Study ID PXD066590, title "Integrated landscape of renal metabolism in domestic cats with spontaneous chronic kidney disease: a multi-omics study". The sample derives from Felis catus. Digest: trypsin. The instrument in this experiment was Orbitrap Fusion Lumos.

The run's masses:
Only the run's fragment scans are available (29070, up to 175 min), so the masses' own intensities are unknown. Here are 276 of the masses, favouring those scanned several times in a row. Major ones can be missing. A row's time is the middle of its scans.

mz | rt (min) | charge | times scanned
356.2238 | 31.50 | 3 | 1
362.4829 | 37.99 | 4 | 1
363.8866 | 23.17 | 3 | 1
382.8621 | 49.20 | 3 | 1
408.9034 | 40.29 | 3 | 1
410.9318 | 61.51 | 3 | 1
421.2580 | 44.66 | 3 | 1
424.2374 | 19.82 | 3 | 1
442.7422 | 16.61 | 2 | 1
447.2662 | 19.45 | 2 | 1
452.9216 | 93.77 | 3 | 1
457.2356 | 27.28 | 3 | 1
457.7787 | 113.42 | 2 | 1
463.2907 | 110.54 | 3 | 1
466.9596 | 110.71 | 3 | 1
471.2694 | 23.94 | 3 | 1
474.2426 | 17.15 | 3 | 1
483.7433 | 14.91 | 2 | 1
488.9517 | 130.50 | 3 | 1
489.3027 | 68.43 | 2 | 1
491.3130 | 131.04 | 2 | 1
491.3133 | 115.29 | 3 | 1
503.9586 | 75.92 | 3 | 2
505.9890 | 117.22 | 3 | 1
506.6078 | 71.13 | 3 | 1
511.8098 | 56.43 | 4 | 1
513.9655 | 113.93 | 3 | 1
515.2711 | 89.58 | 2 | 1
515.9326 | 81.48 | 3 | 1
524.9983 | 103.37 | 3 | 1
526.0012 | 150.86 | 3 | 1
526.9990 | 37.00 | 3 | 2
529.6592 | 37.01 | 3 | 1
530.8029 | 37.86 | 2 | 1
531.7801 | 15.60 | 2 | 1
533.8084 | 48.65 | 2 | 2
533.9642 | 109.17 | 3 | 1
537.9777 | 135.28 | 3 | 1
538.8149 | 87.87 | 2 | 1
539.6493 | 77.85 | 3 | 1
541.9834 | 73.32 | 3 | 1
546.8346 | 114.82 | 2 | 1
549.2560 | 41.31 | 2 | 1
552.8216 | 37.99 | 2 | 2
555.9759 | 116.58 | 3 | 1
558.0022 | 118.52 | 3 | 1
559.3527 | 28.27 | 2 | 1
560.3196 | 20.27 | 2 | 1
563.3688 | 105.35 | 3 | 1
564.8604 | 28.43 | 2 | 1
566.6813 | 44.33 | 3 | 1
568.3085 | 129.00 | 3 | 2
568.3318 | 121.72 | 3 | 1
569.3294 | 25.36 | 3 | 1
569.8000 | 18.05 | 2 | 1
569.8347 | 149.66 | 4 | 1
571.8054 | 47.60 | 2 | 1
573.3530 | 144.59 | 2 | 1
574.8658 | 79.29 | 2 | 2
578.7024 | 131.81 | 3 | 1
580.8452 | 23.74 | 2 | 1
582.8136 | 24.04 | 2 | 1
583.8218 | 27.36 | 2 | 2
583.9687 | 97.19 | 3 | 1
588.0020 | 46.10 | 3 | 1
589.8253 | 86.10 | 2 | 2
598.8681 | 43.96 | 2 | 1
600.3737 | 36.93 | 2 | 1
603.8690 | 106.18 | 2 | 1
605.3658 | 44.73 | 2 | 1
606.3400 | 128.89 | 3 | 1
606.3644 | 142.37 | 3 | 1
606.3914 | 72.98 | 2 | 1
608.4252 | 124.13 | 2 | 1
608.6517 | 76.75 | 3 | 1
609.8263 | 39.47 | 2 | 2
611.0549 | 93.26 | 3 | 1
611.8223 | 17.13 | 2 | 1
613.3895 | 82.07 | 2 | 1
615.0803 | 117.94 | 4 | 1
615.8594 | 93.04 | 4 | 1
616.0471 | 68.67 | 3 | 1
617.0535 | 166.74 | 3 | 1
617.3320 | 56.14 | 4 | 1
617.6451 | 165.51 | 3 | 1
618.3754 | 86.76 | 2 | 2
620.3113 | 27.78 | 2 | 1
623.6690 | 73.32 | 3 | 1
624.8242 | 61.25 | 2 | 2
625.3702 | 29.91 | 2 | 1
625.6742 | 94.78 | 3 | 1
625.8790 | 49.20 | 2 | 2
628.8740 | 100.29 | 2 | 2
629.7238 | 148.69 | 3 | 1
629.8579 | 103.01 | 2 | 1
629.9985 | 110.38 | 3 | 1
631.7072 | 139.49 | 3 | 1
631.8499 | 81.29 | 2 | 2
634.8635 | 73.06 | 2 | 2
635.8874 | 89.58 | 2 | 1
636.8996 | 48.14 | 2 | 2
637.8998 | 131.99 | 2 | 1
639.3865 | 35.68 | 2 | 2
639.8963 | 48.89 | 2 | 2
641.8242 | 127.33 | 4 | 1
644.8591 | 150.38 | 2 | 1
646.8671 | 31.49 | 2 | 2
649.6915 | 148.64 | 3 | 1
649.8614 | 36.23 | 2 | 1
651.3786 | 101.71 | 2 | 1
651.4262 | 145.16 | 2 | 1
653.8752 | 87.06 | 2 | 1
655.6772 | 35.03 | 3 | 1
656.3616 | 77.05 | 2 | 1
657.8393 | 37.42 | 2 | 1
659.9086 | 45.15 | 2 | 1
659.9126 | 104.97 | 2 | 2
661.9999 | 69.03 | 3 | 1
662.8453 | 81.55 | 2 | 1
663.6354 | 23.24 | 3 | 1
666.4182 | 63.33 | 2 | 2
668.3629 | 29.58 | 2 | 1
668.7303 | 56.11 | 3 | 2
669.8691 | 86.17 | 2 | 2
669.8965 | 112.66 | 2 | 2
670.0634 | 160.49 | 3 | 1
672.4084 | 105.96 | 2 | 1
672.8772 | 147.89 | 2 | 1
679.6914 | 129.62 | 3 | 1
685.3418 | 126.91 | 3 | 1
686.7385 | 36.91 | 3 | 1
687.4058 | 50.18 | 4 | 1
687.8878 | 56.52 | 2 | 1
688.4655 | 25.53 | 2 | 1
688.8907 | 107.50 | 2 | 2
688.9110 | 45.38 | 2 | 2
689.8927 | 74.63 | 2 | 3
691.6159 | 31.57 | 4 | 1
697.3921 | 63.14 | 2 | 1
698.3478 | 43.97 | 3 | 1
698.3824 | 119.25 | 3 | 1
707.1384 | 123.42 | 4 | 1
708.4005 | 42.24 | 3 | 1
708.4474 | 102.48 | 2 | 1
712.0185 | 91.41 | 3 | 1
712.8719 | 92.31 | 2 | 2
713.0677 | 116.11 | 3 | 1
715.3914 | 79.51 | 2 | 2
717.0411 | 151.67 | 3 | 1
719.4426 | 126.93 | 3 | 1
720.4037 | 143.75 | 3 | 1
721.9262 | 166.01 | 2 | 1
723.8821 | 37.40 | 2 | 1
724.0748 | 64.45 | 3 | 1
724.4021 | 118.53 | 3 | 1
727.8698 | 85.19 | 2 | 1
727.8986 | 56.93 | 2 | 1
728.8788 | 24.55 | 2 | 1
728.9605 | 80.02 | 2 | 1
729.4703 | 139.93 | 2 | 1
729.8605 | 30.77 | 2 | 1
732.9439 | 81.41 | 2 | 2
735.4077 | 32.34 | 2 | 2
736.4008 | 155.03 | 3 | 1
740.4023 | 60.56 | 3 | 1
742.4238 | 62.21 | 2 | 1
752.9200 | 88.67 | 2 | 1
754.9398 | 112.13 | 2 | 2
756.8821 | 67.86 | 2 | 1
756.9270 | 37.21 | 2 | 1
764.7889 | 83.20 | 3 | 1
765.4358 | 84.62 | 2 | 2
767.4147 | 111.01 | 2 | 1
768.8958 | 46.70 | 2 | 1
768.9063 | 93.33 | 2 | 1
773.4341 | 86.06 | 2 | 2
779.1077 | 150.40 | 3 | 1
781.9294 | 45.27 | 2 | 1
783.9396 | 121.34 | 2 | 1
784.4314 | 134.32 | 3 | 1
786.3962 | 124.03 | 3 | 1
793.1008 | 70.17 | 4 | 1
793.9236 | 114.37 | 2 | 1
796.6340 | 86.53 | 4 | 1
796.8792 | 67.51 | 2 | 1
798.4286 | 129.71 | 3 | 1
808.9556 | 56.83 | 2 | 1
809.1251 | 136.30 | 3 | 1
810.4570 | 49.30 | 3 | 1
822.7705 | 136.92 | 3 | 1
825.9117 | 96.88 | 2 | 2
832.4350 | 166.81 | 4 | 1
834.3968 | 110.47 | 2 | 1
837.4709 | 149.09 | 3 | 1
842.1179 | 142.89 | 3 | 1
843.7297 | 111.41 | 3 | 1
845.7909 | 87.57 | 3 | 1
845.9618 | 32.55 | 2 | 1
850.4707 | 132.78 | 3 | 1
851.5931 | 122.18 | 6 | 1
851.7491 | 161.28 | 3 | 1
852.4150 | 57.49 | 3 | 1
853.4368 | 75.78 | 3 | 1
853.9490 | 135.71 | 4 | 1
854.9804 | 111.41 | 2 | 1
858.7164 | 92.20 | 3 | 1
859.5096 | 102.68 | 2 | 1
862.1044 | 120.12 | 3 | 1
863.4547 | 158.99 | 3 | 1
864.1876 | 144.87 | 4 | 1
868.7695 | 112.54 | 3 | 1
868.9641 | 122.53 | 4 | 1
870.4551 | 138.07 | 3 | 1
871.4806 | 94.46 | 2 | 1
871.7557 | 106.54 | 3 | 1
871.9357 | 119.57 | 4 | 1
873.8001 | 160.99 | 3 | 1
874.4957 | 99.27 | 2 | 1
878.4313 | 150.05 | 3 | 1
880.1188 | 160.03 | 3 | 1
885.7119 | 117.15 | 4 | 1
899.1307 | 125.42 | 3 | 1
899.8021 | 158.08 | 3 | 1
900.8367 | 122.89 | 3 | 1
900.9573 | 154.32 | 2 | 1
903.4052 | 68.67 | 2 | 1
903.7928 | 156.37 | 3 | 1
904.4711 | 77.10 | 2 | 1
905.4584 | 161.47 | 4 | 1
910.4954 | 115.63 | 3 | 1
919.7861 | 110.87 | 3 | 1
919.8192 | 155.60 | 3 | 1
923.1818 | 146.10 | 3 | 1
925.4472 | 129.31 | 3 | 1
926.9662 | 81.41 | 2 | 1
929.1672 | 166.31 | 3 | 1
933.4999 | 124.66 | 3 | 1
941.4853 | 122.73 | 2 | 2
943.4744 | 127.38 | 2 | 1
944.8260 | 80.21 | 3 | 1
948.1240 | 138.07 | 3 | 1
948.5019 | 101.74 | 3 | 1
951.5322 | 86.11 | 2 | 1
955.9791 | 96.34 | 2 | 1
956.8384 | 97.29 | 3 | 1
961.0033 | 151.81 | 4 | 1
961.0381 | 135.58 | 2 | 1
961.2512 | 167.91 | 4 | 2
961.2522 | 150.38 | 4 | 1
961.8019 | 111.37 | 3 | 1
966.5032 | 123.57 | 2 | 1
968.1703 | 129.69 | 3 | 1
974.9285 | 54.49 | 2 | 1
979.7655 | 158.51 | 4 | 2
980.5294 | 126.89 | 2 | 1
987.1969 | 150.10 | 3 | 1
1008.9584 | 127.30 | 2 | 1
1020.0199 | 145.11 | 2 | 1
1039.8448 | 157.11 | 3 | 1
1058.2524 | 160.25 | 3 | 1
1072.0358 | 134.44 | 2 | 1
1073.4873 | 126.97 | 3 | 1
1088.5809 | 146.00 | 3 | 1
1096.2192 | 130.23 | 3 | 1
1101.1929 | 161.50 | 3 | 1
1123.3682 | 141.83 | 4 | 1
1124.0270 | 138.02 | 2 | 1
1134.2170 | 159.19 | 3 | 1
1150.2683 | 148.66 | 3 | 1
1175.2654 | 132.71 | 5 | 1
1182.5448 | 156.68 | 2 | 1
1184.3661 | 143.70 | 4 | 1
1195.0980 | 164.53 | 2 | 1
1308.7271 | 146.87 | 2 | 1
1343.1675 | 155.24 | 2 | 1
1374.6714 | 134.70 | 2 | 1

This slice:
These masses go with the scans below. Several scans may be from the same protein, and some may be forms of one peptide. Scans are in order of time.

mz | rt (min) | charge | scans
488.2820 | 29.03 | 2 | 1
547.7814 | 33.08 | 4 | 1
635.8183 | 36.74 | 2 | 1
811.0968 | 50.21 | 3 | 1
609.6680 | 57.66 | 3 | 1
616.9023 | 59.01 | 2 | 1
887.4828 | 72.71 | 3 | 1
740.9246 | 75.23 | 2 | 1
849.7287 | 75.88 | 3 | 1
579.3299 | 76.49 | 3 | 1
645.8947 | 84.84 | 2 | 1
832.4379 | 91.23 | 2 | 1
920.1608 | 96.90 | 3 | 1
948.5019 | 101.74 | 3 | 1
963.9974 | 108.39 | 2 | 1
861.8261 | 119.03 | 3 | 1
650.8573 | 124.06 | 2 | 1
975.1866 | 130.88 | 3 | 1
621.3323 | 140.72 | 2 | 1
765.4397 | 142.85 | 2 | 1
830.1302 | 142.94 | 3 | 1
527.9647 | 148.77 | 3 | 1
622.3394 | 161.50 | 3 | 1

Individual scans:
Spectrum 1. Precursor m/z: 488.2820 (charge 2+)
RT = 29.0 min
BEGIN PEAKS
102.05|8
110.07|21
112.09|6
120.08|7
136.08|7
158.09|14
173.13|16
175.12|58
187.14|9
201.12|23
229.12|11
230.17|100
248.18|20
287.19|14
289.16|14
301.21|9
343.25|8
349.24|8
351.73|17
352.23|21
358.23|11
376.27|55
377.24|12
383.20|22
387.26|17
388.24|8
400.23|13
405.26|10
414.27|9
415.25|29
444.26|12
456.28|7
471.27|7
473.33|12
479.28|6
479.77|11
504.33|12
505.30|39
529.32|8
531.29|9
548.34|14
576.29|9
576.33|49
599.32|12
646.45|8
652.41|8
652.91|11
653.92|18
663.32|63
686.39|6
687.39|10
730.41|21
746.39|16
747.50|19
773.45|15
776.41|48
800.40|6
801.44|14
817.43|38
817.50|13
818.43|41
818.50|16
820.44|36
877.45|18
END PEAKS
Assignment: [+229.1629]-FQAPGAR, probability 60%
Protein: Aldehyde dehydrogenase family 16 member A1 (ALDH16A1, A0ABI7Z9S8), if the peptide is right
Explained peaks: cleaved tag (230.17) | y1+ (175.12) | b3+ (576.33) | b2+ (505.30) | y4-NH3+ (383.20) | b5+ (730.41) | a6+ (773.45) | y1-NH3+ (158.09) | b6+ (801.44) | a3+ (548.34) | y4+ (400.23) | y6+ (599.32) | b1+ (377.24) | p-NH3++ (479.77) | a1+ (349.24) | F immonium (120.08) | y5+ (471.27) | p-H2O++ (479.28) | R-NH3 immonium (112.09)

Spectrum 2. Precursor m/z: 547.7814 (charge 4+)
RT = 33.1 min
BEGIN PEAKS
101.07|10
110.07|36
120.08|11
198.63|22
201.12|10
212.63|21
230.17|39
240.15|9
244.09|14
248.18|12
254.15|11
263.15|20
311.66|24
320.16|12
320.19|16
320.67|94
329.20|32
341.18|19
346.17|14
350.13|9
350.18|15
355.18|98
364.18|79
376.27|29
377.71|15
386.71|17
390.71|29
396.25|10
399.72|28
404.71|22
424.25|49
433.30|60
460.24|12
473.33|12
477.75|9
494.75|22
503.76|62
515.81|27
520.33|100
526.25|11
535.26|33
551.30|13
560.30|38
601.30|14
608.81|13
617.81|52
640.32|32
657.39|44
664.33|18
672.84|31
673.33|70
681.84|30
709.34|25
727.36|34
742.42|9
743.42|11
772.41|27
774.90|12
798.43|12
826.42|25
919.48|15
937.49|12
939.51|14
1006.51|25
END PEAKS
Assignment: [+229.1629]-GHTDSVQDISFDHSGK[+229.1629], probability 99%
Protein: Platelet-activating factor acetylhydrolase IB subunit beta (PAFAH1B1, B0LSW3)
Explained peaks: y3+ (520.33) | b5-H2O++ (355.18) | b4++ (320.67) | b5++ (364.18) | y10-NH3++ (673.33) | y7++ (503.76) | y2+ (433.30) | y9++ (617.81) | b2+ (424.25) | y4+ (657.39) | cleaved tag (230.17) | y8++ (560.30) | H immonium (110.07) | b5+ (727.36) | b8++ (535.26) | y4++ (329.20) | b4+ (640.32) | y10-H2O++ (672.84) | y10++ (681.84) | y1+ (376.27) | y5+ (772.41) | b5-H2O+ (709.34) | y7+ (1006.51) | b6+ (826.42) | b4-H2O++ (311.66) | b6-H2O++ (404.71) | y7-H2O++ (494.75) | b2++ (212.63) | b3++ (263.15) | y5++ (386.71) | y4-H2O++ (320.19) | y5-H2O++ (377.71) | y6+ (919.48) | int(QD) (244.09) | y9-H2O++ (608.81) | y8-H2O++ (551.30) | y12++ (774.90) | a6+ (798.43) | y6++ (460.24) | F immonium (120.08) | b3-H2O++ (254.15) | b8-H2O++ (526.25) | Q immonium (101.07) | a2+ (396.25) | int(IS) (201.12) | int(SFD) (350.13) | b7++ (477.75)

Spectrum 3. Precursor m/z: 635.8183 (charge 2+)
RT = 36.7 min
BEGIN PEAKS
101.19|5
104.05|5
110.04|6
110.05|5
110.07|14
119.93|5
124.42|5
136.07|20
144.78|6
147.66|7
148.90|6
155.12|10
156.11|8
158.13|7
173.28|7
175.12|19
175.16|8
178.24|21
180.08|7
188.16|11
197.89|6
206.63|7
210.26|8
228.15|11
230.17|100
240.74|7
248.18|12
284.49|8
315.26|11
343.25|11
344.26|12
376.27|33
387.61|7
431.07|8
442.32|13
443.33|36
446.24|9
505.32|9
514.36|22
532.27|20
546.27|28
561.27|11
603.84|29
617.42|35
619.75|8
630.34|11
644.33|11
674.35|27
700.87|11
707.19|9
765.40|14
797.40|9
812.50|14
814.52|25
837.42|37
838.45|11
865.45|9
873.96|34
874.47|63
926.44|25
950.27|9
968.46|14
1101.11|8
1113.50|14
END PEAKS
Assignment: [+229.1629]-DESIYMQR, probability 99%
Protein: Macro domain-containing protein (MACROD1, A0ABI8AKX7)
Explained peaks: cleaved tag (230.17) | b5+ (837.42) | b4+ (674.35) | y7+ (926.44) | Y immonium (136.07) | y1+ (175.12) | b6+ (968.46) | b3+ (561.27) | y6+ (797.40) | a2+ (446.24) | M immonium (104.05)

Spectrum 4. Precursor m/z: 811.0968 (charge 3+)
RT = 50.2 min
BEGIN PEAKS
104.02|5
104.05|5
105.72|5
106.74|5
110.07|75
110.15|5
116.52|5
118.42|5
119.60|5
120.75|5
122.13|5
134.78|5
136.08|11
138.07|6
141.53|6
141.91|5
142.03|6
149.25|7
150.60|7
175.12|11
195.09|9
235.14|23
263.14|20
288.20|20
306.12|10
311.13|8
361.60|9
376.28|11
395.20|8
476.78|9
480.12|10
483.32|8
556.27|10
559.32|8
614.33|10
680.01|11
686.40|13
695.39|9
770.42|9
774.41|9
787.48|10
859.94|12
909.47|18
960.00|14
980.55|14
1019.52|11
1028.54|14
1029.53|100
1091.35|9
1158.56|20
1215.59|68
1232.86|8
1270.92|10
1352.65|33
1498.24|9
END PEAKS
Assignment: YVIHTVGPIVHGEPSASQAAELR, probability 99%
Protein: Macro domain-containing protein (MACROD1, A0ABI8AKX7)
Explained peaks: y10+ (1029.53) | H immonium (110.07) | y12+ (1215.59) | y13+ (1352.65) | a2+ (235.14) | y11+ (1158.56) | y2+ (288.20) | b2+ (263.14) | y18++ (909.47) | y19++ (960.00) | b9+ (980.55) | y20++ (1028.54) | y17++ (859.94) | y1+ (175.12) | y20-H2O++ (1019.52) | Y immonium (136.08) | b5+ (614.33) | b7+ (770.42) | int(HG) (195.09) | b6-H2O+ (695.39) | y7+ (774.41) | y5+ (559.32) | int(HTVG) (395.20)

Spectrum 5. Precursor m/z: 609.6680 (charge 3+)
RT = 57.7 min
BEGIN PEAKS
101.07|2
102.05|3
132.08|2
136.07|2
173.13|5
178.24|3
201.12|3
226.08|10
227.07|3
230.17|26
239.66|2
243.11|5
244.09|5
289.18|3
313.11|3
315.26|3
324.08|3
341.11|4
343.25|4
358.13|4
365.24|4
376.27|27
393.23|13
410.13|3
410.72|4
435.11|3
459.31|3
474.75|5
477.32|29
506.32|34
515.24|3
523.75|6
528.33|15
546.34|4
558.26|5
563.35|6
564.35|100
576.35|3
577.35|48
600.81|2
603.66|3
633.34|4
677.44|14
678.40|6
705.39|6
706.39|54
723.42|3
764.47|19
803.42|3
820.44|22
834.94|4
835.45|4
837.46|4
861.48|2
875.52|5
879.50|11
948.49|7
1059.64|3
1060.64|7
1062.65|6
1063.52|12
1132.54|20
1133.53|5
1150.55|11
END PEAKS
Assignment: [+229.1629]-LGIM[+15.9949]C[+57.0215]QN[+0.9840]SISTK[+229.1629], probability 75% or [+229.1629]-LGIM[+15.9949]C[+57.0215]QNSISTK[+229.1629] at M+1, probability 10%
Protein: Interleukin 1 receptor accessory protein (IL1RAP, A0ABI7YTU3)
Explained peaks, assuming the first: y3+ (564.35) | y2+ (477.32) | y1+ (376.27) | cleaved tag (230.17) | y5+ (764.47) | y4+ (677.44) | y6+ (879.50) | int(SI-CO) (173.13) | int(QN[+0.9840]) (244.09) | b1+ (343.25) | y3-H2O+ (546.34) | y2-H2O+ (459.31) | p-H2O+++ (603.66) | int(SI) (201.12) | a1+ (315.26) | y6-H2O+ (861.48) | Q immonium (101.07)

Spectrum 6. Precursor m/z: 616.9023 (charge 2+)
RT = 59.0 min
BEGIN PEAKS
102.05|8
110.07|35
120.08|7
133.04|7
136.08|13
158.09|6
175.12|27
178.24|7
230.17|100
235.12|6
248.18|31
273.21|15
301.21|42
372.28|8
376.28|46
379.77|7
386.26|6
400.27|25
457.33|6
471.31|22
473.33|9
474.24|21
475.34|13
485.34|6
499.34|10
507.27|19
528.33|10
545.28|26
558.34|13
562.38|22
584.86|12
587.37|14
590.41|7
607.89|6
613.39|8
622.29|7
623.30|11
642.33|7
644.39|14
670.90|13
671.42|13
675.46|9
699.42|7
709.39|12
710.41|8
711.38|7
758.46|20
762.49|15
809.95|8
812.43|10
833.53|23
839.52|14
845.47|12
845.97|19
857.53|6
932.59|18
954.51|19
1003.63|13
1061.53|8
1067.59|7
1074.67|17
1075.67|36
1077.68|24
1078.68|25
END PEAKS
Assignment: [+229.1629]-AVASLSVK[+229.1629], probability 99%
Protein: Nucleoprotein TPR (TPR, A0ABI7WAT2)
Explained peaks: cleaved tag (230.17) | y1+ (376.28) | b1+ (301.21) | b2+ (400.27) | y6+ (833.53) | b3+ (471.31) | y3+ (562.38) | b6+ (758.46) | y7+ (932.59) | a1+ (273.21) | y5+ (762.49) | b7-H2O+ (839.52) | y2+ (475.34) | b4+ (558.34) | y4+ (675.46) | a2+ (372.28) | y2-H2O+ (457.33) | b7+ (857.53) | p-H2O++ (607.89)

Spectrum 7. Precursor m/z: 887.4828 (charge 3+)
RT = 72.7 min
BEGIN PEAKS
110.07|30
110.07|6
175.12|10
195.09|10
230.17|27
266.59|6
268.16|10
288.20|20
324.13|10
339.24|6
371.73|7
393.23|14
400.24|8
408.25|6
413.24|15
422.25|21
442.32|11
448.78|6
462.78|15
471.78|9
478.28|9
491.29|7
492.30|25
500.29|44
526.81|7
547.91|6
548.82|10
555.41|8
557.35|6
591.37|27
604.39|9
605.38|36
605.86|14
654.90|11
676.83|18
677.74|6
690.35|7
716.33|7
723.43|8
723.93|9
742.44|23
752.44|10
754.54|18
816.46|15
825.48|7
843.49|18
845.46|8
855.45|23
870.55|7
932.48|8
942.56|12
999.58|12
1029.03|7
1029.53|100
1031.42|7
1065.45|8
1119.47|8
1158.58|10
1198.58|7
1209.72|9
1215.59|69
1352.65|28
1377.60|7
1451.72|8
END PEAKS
Against scan 4, this peptide measures about 229.16 Da heavier. The peaks in common include scan 4's y1+, y2+, y10+, y11+, y12+ and y13+. Moved by the same mass: scan 4's b2+ to 492.30, b5+ to 843.49, b7+ to 999.58, b9+ to 1209.72.
Assignment: [+229.1629]-YVIHTVGPIVHGEPSASQAAELR, probability 99%
Protein: Macro domain-containing protein (MACROD1, A0ABI8AKX7)
Explained peaks: y10+ (1029.53) | y12+ (1215.59) | b7++ (500.29) | b3+ (605.38) | H immonium (110.07) | y13+ (1352.65) | cleaved tag (230.17) | b2+ (492.30) | b4+ (742.44) | b5++ (422.25) | y2+ (288.20) | y13++ (676.83) | b5+ (843.49) | b6-H2O++ (462.78) | b13++ (816.46) | b5-H2O++ (413.24) | b1+ (393.23) | b7+ (999.58) | b6+ (942.56) | b10++ (654.90) | int(HGE) (324.13) | b8++ (548.82) | y1+ (175.12) | int(HG) (195.09) | int(GPI) (268.16) | y11+ (1158.58) | b11++ isotope (723.93) | b6++ (471.78) | b9+ (1209.72) | b11++ (723.43) | y14+ (1451.72) | y9+ (932.48) | y8+ (845.46) | b5-H2O+ (825.48) | b4++ (371.73) | b7-H2O++ (491.29)

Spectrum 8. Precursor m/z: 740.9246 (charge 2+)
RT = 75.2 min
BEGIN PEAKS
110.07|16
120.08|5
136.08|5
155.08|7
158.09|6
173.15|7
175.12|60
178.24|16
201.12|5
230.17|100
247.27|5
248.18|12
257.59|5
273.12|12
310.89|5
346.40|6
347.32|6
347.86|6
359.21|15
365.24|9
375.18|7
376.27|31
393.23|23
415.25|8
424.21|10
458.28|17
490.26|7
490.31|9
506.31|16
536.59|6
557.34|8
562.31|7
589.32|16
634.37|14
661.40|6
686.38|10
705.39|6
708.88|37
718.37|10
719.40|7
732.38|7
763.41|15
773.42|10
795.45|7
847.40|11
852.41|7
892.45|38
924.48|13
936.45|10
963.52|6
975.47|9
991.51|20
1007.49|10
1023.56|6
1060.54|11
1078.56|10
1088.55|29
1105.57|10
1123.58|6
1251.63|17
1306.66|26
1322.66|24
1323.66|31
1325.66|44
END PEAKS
Assignment: [+229.1629]-EVVESFANK[+229.1629], probability 99%
Protein: RAN binding protein 2 (RANBP2, A0ABI7W1R7)
Explained peaks: cleaved tag (230.17) | y1+ (376.27) | b8-NH3+ (1088.55) | b7+ (991.51) | b2+ (458.28) | b1+ (359.21) | y6+ (924.48) | b4+ (686.38) | b8+ (1105.57) | b5+ (773.42) | y2+ (490.31) | b3+ (557.34) | y5+ (795.45) | y7+ (1023.56) | F immonium (120.08)

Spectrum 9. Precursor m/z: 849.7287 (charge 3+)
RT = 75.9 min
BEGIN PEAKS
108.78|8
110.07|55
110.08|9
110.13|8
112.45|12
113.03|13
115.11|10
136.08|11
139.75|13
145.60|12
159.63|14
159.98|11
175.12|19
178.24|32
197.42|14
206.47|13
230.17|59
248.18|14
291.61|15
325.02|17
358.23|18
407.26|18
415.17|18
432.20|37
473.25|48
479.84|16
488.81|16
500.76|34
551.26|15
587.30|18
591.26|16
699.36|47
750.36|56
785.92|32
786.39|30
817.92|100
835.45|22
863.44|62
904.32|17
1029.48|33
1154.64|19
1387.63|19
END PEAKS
Assignment: [+229.1629]-QN[+0.9840]GGYIHC[+57.0215]TQEGWSPAVPC[+57.0215]R, probability 99%
Protein: Sushi domain-containing protein (A0ABI7ZLC8)
Explained peaks: b6+ (863.44) | cleaved tag (230.17) | b5+ (750.36) | H immonium (110.07) | b2+ (473.25) | y6+ (699.36) | y3+ (432.20) | b7++ (500.76) | y9+ (1029.48) | y7+ (786.39) | a6+ (835.45) | y1+ (175.12) | y12+ (1387.63) | b4+ (587.30) | y3-NH3+ (415.17) | b1+ (358.23) | Y immonium (136.08)

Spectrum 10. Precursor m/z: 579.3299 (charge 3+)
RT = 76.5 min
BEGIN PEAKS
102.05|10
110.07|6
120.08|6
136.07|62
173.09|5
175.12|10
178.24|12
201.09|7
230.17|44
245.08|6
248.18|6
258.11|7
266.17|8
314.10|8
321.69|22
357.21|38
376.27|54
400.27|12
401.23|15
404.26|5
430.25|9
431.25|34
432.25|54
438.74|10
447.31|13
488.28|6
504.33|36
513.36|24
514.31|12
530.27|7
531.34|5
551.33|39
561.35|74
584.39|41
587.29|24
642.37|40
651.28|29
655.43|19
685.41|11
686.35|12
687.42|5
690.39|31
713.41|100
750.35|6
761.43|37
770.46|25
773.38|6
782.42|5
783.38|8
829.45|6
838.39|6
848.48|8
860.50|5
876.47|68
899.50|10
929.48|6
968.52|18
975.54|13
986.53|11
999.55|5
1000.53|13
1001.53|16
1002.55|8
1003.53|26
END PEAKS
Assignment: [+229.1629]-GNLQAYVAEGGAK[+229.1629], probability 99%
Protein: Aldehyde dehydrogenase family 16 member A1 (ALDH16A1, A0ABI7Z9S8)
Explained peaks: b5+ (713.41) | y4+ (561.35) | b6+ (876.47) | Y immonium (136.07) | y1+ (376.27) | cleaved tag (230.17) | b4+ (642.37) | y6+ (761.43) | y3+ (504.33) | y5+ (690.39) | b2+ (401.23) | y2+ (447.31) | b7+ (975.54) | b3+ (514.31) | a5+ (685.41) | E immonium (102.05) | a6+ (848.48) | int(AEG) (258.11) | int(AE) (201.09) | int(AE-CO) (173.09) | y7+ (860.50)

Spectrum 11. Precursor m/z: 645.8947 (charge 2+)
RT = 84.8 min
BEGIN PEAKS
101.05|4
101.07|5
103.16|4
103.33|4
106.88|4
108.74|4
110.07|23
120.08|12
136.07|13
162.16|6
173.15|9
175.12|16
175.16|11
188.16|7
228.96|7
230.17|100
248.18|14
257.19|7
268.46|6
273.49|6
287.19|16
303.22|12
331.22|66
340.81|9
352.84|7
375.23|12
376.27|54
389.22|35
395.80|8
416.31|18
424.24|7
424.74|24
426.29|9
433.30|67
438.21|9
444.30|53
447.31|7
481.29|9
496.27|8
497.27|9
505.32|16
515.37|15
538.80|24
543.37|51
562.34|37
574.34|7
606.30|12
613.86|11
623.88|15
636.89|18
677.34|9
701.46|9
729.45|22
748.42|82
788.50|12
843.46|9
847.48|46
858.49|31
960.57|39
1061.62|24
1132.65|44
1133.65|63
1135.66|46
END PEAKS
Assignment: [+229.1629]-TIVWEGK[+229.1629], probability 99%
Protein: GDP-mannose 4,6-dehydratase (GMDS, A0ABI7ZR90)
Explained peaks: cleaved tag (230.17) | y4+ (748.42) | y2+ (433.30) | b1+ (331.22) | y1+ (376.27) | b2+ (444.30) | b3+ (543.37) | y5+ (847.48) | y6+ (960.57) | y3+ (562.34) | b5+ (858.49) | b4+ (729.45) | a2+ (416.31) | p-H2O++ (636.89) | a3+ (515.37) | a1+ (303.22) | a4+ (701.46) | b2-H2O+ (426.29) | y5++ (424.24)

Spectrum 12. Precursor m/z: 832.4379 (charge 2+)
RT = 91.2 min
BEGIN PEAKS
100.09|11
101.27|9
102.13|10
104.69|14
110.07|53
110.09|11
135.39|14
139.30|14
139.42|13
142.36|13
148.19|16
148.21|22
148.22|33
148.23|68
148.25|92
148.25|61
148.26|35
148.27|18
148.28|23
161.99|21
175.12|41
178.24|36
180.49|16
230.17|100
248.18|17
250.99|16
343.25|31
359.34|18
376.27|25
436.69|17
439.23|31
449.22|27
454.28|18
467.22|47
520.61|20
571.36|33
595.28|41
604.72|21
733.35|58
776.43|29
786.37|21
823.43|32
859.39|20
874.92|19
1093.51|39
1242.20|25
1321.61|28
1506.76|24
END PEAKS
Assignment: [+229.1629]-ILDDSDSNLSVTR, probability 90%
Protein: RAN binding protein 2 (RANBP2, A0ABI7W1R7)
Explained peaks: cleaved tag (230.17) | y1+ (175.12) | y10+ (1093.51) | b3+ (571.36) | p-H2O++ (823.43) | b1+ (343.25) | y7+ (776.43) | y12+ (1321.61)

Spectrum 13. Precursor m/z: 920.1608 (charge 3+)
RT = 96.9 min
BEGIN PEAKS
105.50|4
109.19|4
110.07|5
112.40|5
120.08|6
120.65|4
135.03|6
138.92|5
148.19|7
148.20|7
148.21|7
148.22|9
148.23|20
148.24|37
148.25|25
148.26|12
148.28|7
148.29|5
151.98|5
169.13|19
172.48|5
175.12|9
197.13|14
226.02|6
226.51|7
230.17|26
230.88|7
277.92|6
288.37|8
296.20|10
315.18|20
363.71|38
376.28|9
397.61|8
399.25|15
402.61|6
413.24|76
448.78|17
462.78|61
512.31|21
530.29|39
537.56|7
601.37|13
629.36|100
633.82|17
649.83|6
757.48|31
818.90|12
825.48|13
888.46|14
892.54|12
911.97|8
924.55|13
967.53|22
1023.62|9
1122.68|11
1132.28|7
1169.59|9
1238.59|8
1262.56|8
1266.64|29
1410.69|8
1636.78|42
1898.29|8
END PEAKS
Assignment: [+229.1629]-YHVPVVVVPEGSPSDTHEQAILR, probability 98%
Protein: Dolichyl-diphosphooligosaccharide--protein glycosyltransferase subunit 2 (RPN2, A0ABI8AH34)
Explained peaks: b3+ (629.36) | b5++ (413.24) | b6++ (462.78) | y15+ (1636.78) | b2+ (530.29) | b4++ (363.71) | y11+ (1266.64) | cleaved tag (230.17) | y8+ (967.53) | b7++ (512.31) | b3++ (315.18) | int(VP-CO) (169.13) | y11++ (633.82) | int(VP) (197.13) | b5+ (825.48) | b6+ (924.55) | a3+ (601.37) | y15++ (818.90) | b8+ (1122.68) | int(VPV) (296.20) | y10+ (1169.59) | y1+ (175.12) | b7+ (1023.62) | y13+ (1410.69) | H immonium (110.07)

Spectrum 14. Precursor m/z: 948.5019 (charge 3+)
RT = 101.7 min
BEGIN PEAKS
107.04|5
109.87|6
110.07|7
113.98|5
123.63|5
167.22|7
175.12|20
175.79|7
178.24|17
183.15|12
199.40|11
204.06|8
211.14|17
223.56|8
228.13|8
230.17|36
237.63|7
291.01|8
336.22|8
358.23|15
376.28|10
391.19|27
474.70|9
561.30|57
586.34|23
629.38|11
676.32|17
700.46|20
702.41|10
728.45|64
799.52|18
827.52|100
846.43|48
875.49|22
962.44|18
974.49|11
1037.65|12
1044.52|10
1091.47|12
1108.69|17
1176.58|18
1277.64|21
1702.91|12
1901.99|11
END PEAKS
Assignment: unknown

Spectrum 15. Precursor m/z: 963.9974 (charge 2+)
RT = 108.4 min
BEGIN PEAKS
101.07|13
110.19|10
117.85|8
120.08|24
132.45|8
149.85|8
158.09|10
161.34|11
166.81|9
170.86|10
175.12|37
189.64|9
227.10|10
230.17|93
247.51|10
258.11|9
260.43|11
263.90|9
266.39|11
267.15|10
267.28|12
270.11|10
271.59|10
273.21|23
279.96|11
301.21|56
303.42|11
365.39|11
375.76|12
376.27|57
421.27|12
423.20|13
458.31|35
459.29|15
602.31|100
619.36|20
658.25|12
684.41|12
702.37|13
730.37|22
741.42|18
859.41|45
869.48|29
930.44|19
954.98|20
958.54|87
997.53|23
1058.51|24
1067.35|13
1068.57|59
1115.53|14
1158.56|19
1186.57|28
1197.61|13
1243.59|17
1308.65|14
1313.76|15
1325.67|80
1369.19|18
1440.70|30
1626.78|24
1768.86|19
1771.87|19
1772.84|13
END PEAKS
Assignment: [+229.1629]-AWDQEAQGAGPELGLR, probability 99%
Protein: Aldehyde dehydrogenase family 16 member A1 (ALDH16A1, A0ABI7Z9S8)
Explained peaks: b3+ (602.31) | cleaved tag (230.17) | y13+ (1325.67) | y11+ (1068.57) | b1+ (301.21) | b5+ (859.41) | y1+ (175.12) | y4+ (458.31) | y14+ (1440.70) | y9+ (869.48) | b9+ (1186.57) | b7+ (1058.51) | y15+ (1626.78) | y10+ (997.53) | a1+ (273.21) | b4+ (730.37) | p-H2O++ (954.98) | b6+ (930.44) | a9+ (1158.56) | y7+ (741.42) | b10+ (1243.59) | a2+ (459.29) | y13-NH3+ (1308.65) | b8+ (1115.53) | a4+ (702.37) | y12+ (1197.61) | Q immonium (101.07) | y6+ (684.41) | y1-NH3+ (158.09) | int(PE) (227.10) | int(QE) (258.11)

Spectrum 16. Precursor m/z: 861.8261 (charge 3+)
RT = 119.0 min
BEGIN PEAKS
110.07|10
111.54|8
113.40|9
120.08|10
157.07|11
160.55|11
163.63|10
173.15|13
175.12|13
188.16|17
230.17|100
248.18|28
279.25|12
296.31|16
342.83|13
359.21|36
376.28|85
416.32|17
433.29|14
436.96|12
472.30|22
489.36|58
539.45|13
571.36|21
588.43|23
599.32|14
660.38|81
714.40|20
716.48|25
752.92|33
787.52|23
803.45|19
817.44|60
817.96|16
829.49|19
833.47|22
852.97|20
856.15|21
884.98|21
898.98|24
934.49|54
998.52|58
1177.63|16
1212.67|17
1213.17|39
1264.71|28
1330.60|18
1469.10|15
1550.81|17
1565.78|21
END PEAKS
Assignment: [+229.1629]-ELVFK[+229.1629]EDGQEYAQVIK[+229.1629], probability 99%
Protein: Eukaryotic translation initiation factor 4C (EIF1AY, A0ABI7VX83)
Explained peaks: cleaved tag (230.17) | y1+ (376.28) | b7++ (660.38) | b10++ (817.44) | b13++ (998.52) | y2+ (489.36) | b12++ (934.49) | b1+ (359.21) | b9++ (752.92) | y9+ (1264.71) | y4+ (716.48) | b11++ (898.98) | y3+ (588.43) | y5+ (787.52) | b2+ (472.30) | p-NH3+++ (856.15) | b3+ (571.36) | F immonium (120.08)

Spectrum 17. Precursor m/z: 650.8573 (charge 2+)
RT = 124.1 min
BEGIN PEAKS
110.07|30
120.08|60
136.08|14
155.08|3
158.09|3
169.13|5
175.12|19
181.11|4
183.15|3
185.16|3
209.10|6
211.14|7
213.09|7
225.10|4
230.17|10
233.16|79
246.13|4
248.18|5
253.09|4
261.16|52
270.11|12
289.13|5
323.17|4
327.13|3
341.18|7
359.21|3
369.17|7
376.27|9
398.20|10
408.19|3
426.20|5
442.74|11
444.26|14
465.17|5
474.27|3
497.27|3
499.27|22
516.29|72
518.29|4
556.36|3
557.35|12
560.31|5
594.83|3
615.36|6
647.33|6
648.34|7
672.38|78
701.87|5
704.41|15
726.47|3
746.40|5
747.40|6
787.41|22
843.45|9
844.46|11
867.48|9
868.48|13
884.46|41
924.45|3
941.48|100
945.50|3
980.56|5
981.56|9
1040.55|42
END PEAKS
Assignment: FLVGPDGVPLMR, probability 99%
Protein: Glutathione peroxidase (GPX3, A0ABI7YDU6)
Explained peaks: y9+ (941.48) | a2+ (233.16) | y6+ (672.38) | y4+ (516.29) | F immonium (120.08) | b2+ (261.16) | y10+ (1040.55) | y8+ (884.46) | y7+ (787.41) | y4-NH3+ (499.27) | y1+ (175.12) | int(GPD) (270.11) | y8++ (442.74) | int(VGPD) (369.17) | int(PD) (213.09) | int(PL) (211.14) | y5+ (615.36) | y2-NH3+ (289.13) | int(GP) (155.08) | y9-NH3+ (924.45) | int(GPDG) (327.13) | y1-NH3+ (158.09) | int(PL-CO) (183.15)

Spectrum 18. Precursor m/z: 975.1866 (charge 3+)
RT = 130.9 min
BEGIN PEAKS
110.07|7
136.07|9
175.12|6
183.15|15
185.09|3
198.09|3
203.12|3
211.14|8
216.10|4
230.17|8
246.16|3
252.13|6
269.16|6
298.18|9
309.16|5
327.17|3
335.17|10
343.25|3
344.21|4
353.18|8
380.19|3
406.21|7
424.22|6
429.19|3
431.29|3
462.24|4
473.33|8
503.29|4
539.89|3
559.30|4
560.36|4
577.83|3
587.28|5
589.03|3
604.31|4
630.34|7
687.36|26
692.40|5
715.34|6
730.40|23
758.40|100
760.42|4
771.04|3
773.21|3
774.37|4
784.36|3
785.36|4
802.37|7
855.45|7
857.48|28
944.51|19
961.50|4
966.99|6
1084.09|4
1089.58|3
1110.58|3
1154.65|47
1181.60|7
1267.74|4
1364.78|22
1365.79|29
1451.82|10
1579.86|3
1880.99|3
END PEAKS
Assignment: [+229.1629]-NTNAGAPPGTAYQSPLPLSPGSLSAVAR, probability 99%
Protein: 2-oxoglutarate dehydrogenase complex component E1 (OGDH, A0ABI7XT75)
Explained peaks: b6+ (758.40) | y12+ (1154.65) | y14+ isotope (1365.79) | y9+ (857.48) | b5+ (687.36) | a6+ (730.40) | y14+ (1364.78) | y10+ (944.51) | int(PL-CO) (183.15) | y15+ (1451.82) | Y immonium (136.07) | int(SPL) (298.18) | cleaved tag (230.17) | int(PL) (211.14) | int(PPGT) (353.18) | b4+ (630.34) | b11+ (1181.60) | b7+ (855.45) | int(PPG) (252.13) | y1+ (175.12) | int(PPGTA) (424.22) | int(PPGTAY) (587.28) | b1+ (344.21) | b3+ (559.30) | y5+ (503.29) | y13+ (1267.74) | int(TN) (216.10) | y12++ (577.83) | b10+ (1110.58) | y16+ (1579.86) | y2+ (246.16) | int(PGTA) (327.17) | int(SP) (185.09) | int(TN-H2O) (198.09)

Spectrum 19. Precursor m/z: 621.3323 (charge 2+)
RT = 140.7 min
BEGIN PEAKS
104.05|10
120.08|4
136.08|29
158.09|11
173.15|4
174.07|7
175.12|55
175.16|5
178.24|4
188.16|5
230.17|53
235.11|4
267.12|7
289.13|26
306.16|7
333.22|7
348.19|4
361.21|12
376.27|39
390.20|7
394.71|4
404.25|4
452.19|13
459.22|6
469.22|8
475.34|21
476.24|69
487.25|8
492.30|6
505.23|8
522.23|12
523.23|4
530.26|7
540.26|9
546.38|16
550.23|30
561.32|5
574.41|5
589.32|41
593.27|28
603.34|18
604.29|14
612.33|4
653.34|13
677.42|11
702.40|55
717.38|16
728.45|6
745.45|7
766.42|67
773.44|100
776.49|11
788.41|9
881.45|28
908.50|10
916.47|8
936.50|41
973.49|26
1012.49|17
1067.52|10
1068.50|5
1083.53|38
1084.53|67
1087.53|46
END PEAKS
Assignment: [+229.1629]-MDILAYMR, probability 99%
Protein: Glutathione peroxidase (GPX3, A0ABI7YDU6)
Explained peaks: b5+ (773.44) | b2+ (476.24) | y6+ (766.42) | y1+ (175.12) | b4+ (702.40) | cleaved tag (230.17) | b3+ (589.32) | b6+ (936.50) | Y immonium (136.08) | y7+ (881.45) | y2-NH3+ (289.13) | y3-NH3+ (452.19) | y5+ (653.34) | b1+ (361.21) | y1-NH3+ (158.09) | M immonium (104.05) | a6+ (908.50) | y4+ (540.26) | y3+ (469.22) | a1+ (333.22) | y2+ (306.16) | a5+ (745.45) | a3+ (561.32) | p-H2O++ (612.33) | int(AY) (235.11) | int(LAY) (348.19) | y4-NH3+ (523.23)

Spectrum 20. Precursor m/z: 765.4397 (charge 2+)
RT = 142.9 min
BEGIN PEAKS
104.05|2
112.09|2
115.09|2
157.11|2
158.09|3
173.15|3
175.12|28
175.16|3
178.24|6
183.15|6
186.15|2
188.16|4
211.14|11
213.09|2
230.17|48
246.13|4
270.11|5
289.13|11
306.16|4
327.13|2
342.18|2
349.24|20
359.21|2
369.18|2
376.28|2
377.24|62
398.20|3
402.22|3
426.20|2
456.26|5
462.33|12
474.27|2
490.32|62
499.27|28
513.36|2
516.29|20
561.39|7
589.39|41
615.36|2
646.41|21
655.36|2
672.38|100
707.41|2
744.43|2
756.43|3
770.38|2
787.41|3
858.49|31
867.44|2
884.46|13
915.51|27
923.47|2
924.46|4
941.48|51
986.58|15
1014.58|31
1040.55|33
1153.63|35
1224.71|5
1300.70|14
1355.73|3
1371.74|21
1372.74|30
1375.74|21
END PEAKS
Against scan 17, this peptide measures about 229.16 Da heavier. Recurring here: that scan's y1+, y4+, y5+, y6+, y7+, y8+, y9+ and y10+. Moved by the same mass: that scan's b2+ to 490.32.
Assignment: [+229.1629]-FLVGPDGVPLMR, probability 99%
Protein: Glutathione peroxidase (GPX3, A0ABI7YDU6)
Explained peaks: y6+ (672.38) | b1+ (377.24) | b2+ (490.32) | y9+ (941.48) | cleaved tag (230.17) | b3+ (589.39) | y11+ (1153.63) | y10+ (1040.55) | b6+ (858.49) | b8+ (1014.58) | y1+ (175.12) | y4-NH3+ (499.27) | b7+ (915.51) | b4+ (646.41) | a1+ (349.24) | y4+ (516.29) | a8+ (986.58) | y8+ (884.46) | a2+ (462.33) | y2-NH3+ (289.13) | int(PL) (211.14) | a3+ (561.39) | int(PL-CO) (183.15) | b10+ (1224.71) | int(GPD) (270.11) | y9-NH3+ (924.46) | y2+ (306.16) | y7+ (787.41) | y1-NH3+ (158.09) | y3-NH3+ (402.22) | p-H2O++ (756.43) | y7-NH3+ (770.38) | int(GPDG) (327.13) | int(VGPD) (369.18) | int(PLM) (342.18) | int(PD) (213.09) | R-NH3 immonium (112.09) | y1-H2O+ (157.11) | y9-H2O+ (923.47) | y8-NH3+ (867.44) | M immonium (104.05) | y6-NH3+ (655.36) | y5+ (615.36)

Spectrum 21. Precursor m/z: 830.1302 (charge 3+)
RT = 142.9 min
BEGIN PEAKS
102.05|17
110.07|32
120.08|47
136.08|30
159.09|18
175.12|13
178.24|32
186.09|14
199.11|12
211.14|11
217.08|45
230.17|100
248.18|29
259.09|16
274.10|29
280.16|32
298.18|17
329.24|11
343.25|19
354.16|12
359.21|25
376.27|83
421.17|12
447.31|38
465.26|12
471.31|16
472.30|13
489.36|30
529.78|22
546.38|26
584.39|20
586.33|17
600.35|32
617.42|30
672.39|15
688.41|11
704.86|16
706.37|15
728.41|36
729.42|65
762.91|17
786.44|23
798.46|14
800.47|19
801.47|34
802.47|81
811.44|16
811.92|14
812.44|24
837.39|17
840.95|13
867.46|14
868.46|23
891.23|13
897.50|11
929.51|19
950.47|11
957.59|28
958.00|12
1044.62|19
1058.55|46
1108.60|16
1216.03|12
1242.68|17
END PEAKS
Assignment: [+229.1629]-GAILSEEELAAMSPTAAAVAK[+229.1629], probability 99%
Protein: Nucleoprotein TPR (TPR, A0ABI7WAT2)
Explained peaks: cleaved tag (230.17) | y1+ (376.27) | b8+ (1058.55) | y2+ (447.31) | y4+ (617.42) | y8+ (957.59) | y3+ (546.38) | b4+ (584.39) | b6+ (800.47) | y9+ (1044.62) | b7+ (929.51) | b10+ (1242.68) | E immonium (102.05) | b3+ (471.31)

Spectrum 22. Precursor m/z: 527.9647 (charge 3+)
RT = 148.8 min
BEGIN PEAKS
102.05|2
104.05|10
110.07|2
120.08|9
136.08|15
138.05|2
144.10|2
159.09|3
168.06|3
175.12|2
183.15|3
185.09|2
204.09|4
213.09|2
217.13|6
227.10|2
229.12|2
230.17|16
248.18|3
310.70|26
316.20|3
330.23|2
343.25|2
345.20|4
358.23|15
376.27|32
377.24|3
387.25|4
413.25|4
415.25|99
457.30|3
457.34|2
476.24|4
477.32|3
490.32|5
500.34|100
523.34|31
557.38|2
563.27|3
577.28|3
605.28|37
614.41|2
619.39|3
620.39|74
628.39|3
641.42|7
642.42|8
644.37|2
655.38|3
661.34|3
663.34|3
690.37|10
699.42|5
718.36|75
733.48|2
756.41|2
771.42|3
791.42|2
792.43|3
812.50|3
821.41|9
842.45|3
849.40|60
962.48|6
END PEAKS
Assignment: [+229.1629]-DMELMLPFK[+229.1629], probability 99%
Protein: Epoxide hydrolase N-terminal domain-containing protein (EPHX1, A0ABI7WRD4)
Explained peaks: b4+ (718.36) | y3+ (620.39) | b5+ (849.40) | b3+ (605.28) | y1+ (376.27) | y2+ (523.34) | y3++ (310.70) | cleaved tag (230.17) | M immonium (104.05) | a4+ (690.37) | a5+ (821.41) | F immonium (120.08) | b6+ (962.48) | b1+ (345.20) | b2+ (476.24) | a3+ (577.28) | E immonium (102.05) | y4+ (733.48)

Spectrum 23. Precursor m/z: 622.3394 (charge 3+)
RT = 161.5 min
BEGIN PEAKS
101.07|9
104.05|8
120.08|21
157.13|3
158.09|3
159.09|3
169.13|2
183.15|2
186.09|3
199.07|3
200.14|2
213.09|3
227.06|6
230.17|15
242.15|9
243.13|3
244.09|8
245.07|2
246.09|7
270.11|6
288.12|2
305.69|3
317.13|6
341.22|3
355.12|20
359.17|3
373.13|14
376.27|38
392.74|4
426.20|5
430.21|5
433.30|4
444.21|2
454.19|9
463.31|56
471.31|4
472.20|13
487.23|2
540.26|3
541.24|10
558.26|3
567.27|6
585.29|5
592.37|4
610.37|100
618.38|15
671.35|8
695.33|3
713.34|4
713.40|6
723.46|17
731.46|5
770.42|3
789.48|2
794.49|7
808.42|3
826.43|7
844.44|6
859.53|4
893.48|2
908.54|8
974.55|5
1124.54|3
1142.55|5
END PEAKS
Assignment: EDQVIQLMNAIFSK[+229.1629], probability 99%
Protein: Dolichyl-diphosphooligosaccharide--protein glycosyltransferase subunit 2 (RPN2, A0ABI8AH34)
Explained peaks: y3+ (610.37) | y2+ (463.31) | y1+ (376.27) | F immonium (120.08) | b3-H2O+ (355.12) | y4+ (723.46) | cleaved tag (230.17) | b3+ (373.13) | b4+ (472.20) | int(IQ) (242.15) | b4-H2O+ (454.19) | Q immonium (101.07) | y6+ (908.54) | int(DQ) (244.09) | M immonium (104.05) | y5+ (794.49) | b7+ (826.43) | int(MN) (246.09) | int(MNA) (317.13) | b5-H2O+ (567.27) | b2-H2O+ (227.06) | int(LMNA) (430.21) | b10+ (1142.55) | b5+ (585.29) | y3-H2O+ (592.37) | b6+ (713.34) | b10-H2O+ (1124.54) | b6-H2O+ (695.33) | y3++ (305.69) | int(NA-CO) (158.09) | int(QVI) (341.22) | int(NA) (186.09) | b7-H2O+ (808.42) | int(LMN) (359.17) | b2+ (245.07) | a4+ (444.21) | int(QLMN) (487.23)

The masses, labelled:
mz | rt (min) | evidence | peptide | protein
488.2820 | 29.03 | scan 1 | [+229.1629]-FQAPGAR (uncertain) | ALDH16A1, if the peptide is right
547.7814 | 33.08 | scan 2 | [+229.1629]-GHTDSVQDISFDHSGK[+229.1629] | PAFAH1B1
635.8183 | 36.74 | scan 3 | [+229.1629]-DESIYMQR | MACROD1
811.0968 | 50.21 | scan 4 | YVIHTVGPIVHGEPSASQAAELR | MACROD1
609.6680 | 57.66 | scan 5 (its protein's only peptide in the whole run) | [+229.1629]-LGIM[+15.9949]C[+57.0215]QN[+0.9840]SISTK[+229.1629] (uncertain) | IL1RAP (rests on one peptide)
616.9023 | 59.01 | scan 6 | [+229.1629]-AVASLSVK[+229.1629] | TPR
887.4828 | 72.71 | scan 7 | [+229.1629]-YVIHTVGPIVHGEPSASQAAELR | MACROD1
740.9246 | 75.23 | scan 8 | [+229.1629]-EVVESFANK[+229.1629] | RANBP2
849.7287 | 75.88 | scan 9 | [+229.1629]-QN[+0.9840]GGYIHC[+57.0215]TQEGWSPAVPC[+57.0215]R | Sushi domain-containing protein (A0ABI7ZLC8)
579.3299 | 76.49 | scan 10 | [+229.1629]-GNLQAYVAEGGAK[+229.1629] | ALDH16A1
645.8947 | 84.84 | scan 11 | [+229.1629]-TIVWEGK[+229.1629] | GMDS
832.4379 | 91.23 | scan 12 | [+229.1629]-ILDDSDSNLSVTR | RANBP2
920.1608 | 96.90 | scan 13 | [+229.1629]-YHVPVVVVPEGSPSDTHEQAILR | RPN2
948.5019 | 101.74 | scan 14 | unassigned | -
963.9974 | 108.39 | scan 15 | [+229.1629]-AWDQEAQGAGPELGLR | ALDH16A1
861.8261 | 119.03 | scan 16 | [+229.1629]-ELVFK[+229.1629]EDGQEYAQVIK[+229.1629] | EIF1AY
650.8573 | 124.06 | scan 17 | FLVGPDGVPLMR | GPX3
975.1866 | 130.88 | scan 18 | [+229.1629]-NTNAGAPPGTAYQSPLPLSPGSLSAVAR | OGDH
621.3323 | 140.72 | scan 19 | [+229.1629]-MDILAYMR | GPX3
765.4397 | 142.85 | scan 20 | [+229.1629]-FLVGPDGVPLMR | GPX3
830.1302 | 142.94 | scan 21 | [+229.1629]-GAILSEEELAAMSPTAAAVAK[+229.1629] | TPR
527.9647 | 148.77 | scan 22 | [+229.1629]-DMELMLPFK[+229.1629] | EPHX1
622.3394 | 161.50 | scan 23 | EDQVIQLMNAIFSK[+229.1629] | RPN2

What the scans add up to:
- Scans 3, 4 and 7: 2 peptides of Macro domain-containing protein (MACROD1, A0ABI8AKX7). These scans cover residues 224-246 and 312-319 of its 338 residues.
- Scans 6 and 21: 2 peptides of Nucleoprotein TPR (TPR, A0ABI7WAT2). These scans cover residues 503-523 and 586-593 of its 2498 residues.
- Scans 8 and 12: 2 peptides of RAN binding protein 2 (RANBP2, A0ABI7W1R7). These scans cover residues 371-379 and 721-733 of its 3069 residues.
- Scans 10 and 15: 2 peptides of Aldehyde dehydrogenase family 16 member A1 (ALDH16A1, A0ABI7Z9S8). These scans cover residues 552-564 and 774-789 of its 802 residues. Scan 1 may belong here too.
- Scans 13 and 23: 2 peptides of Dolichyl-diphosphooligosaccharide--protein glycosyltransferase subunit 2 (RPN2, A0ABI8AH34). These scans cover residues 272-285 and 309-331 of its 673 residues.
- Scans 17, 19 and 20: 2 peptides of Glutathione peroxidase (GPX3, A0ABI7YDU6). These scans cover residues 185-196 and 208-215 of its 225 residues.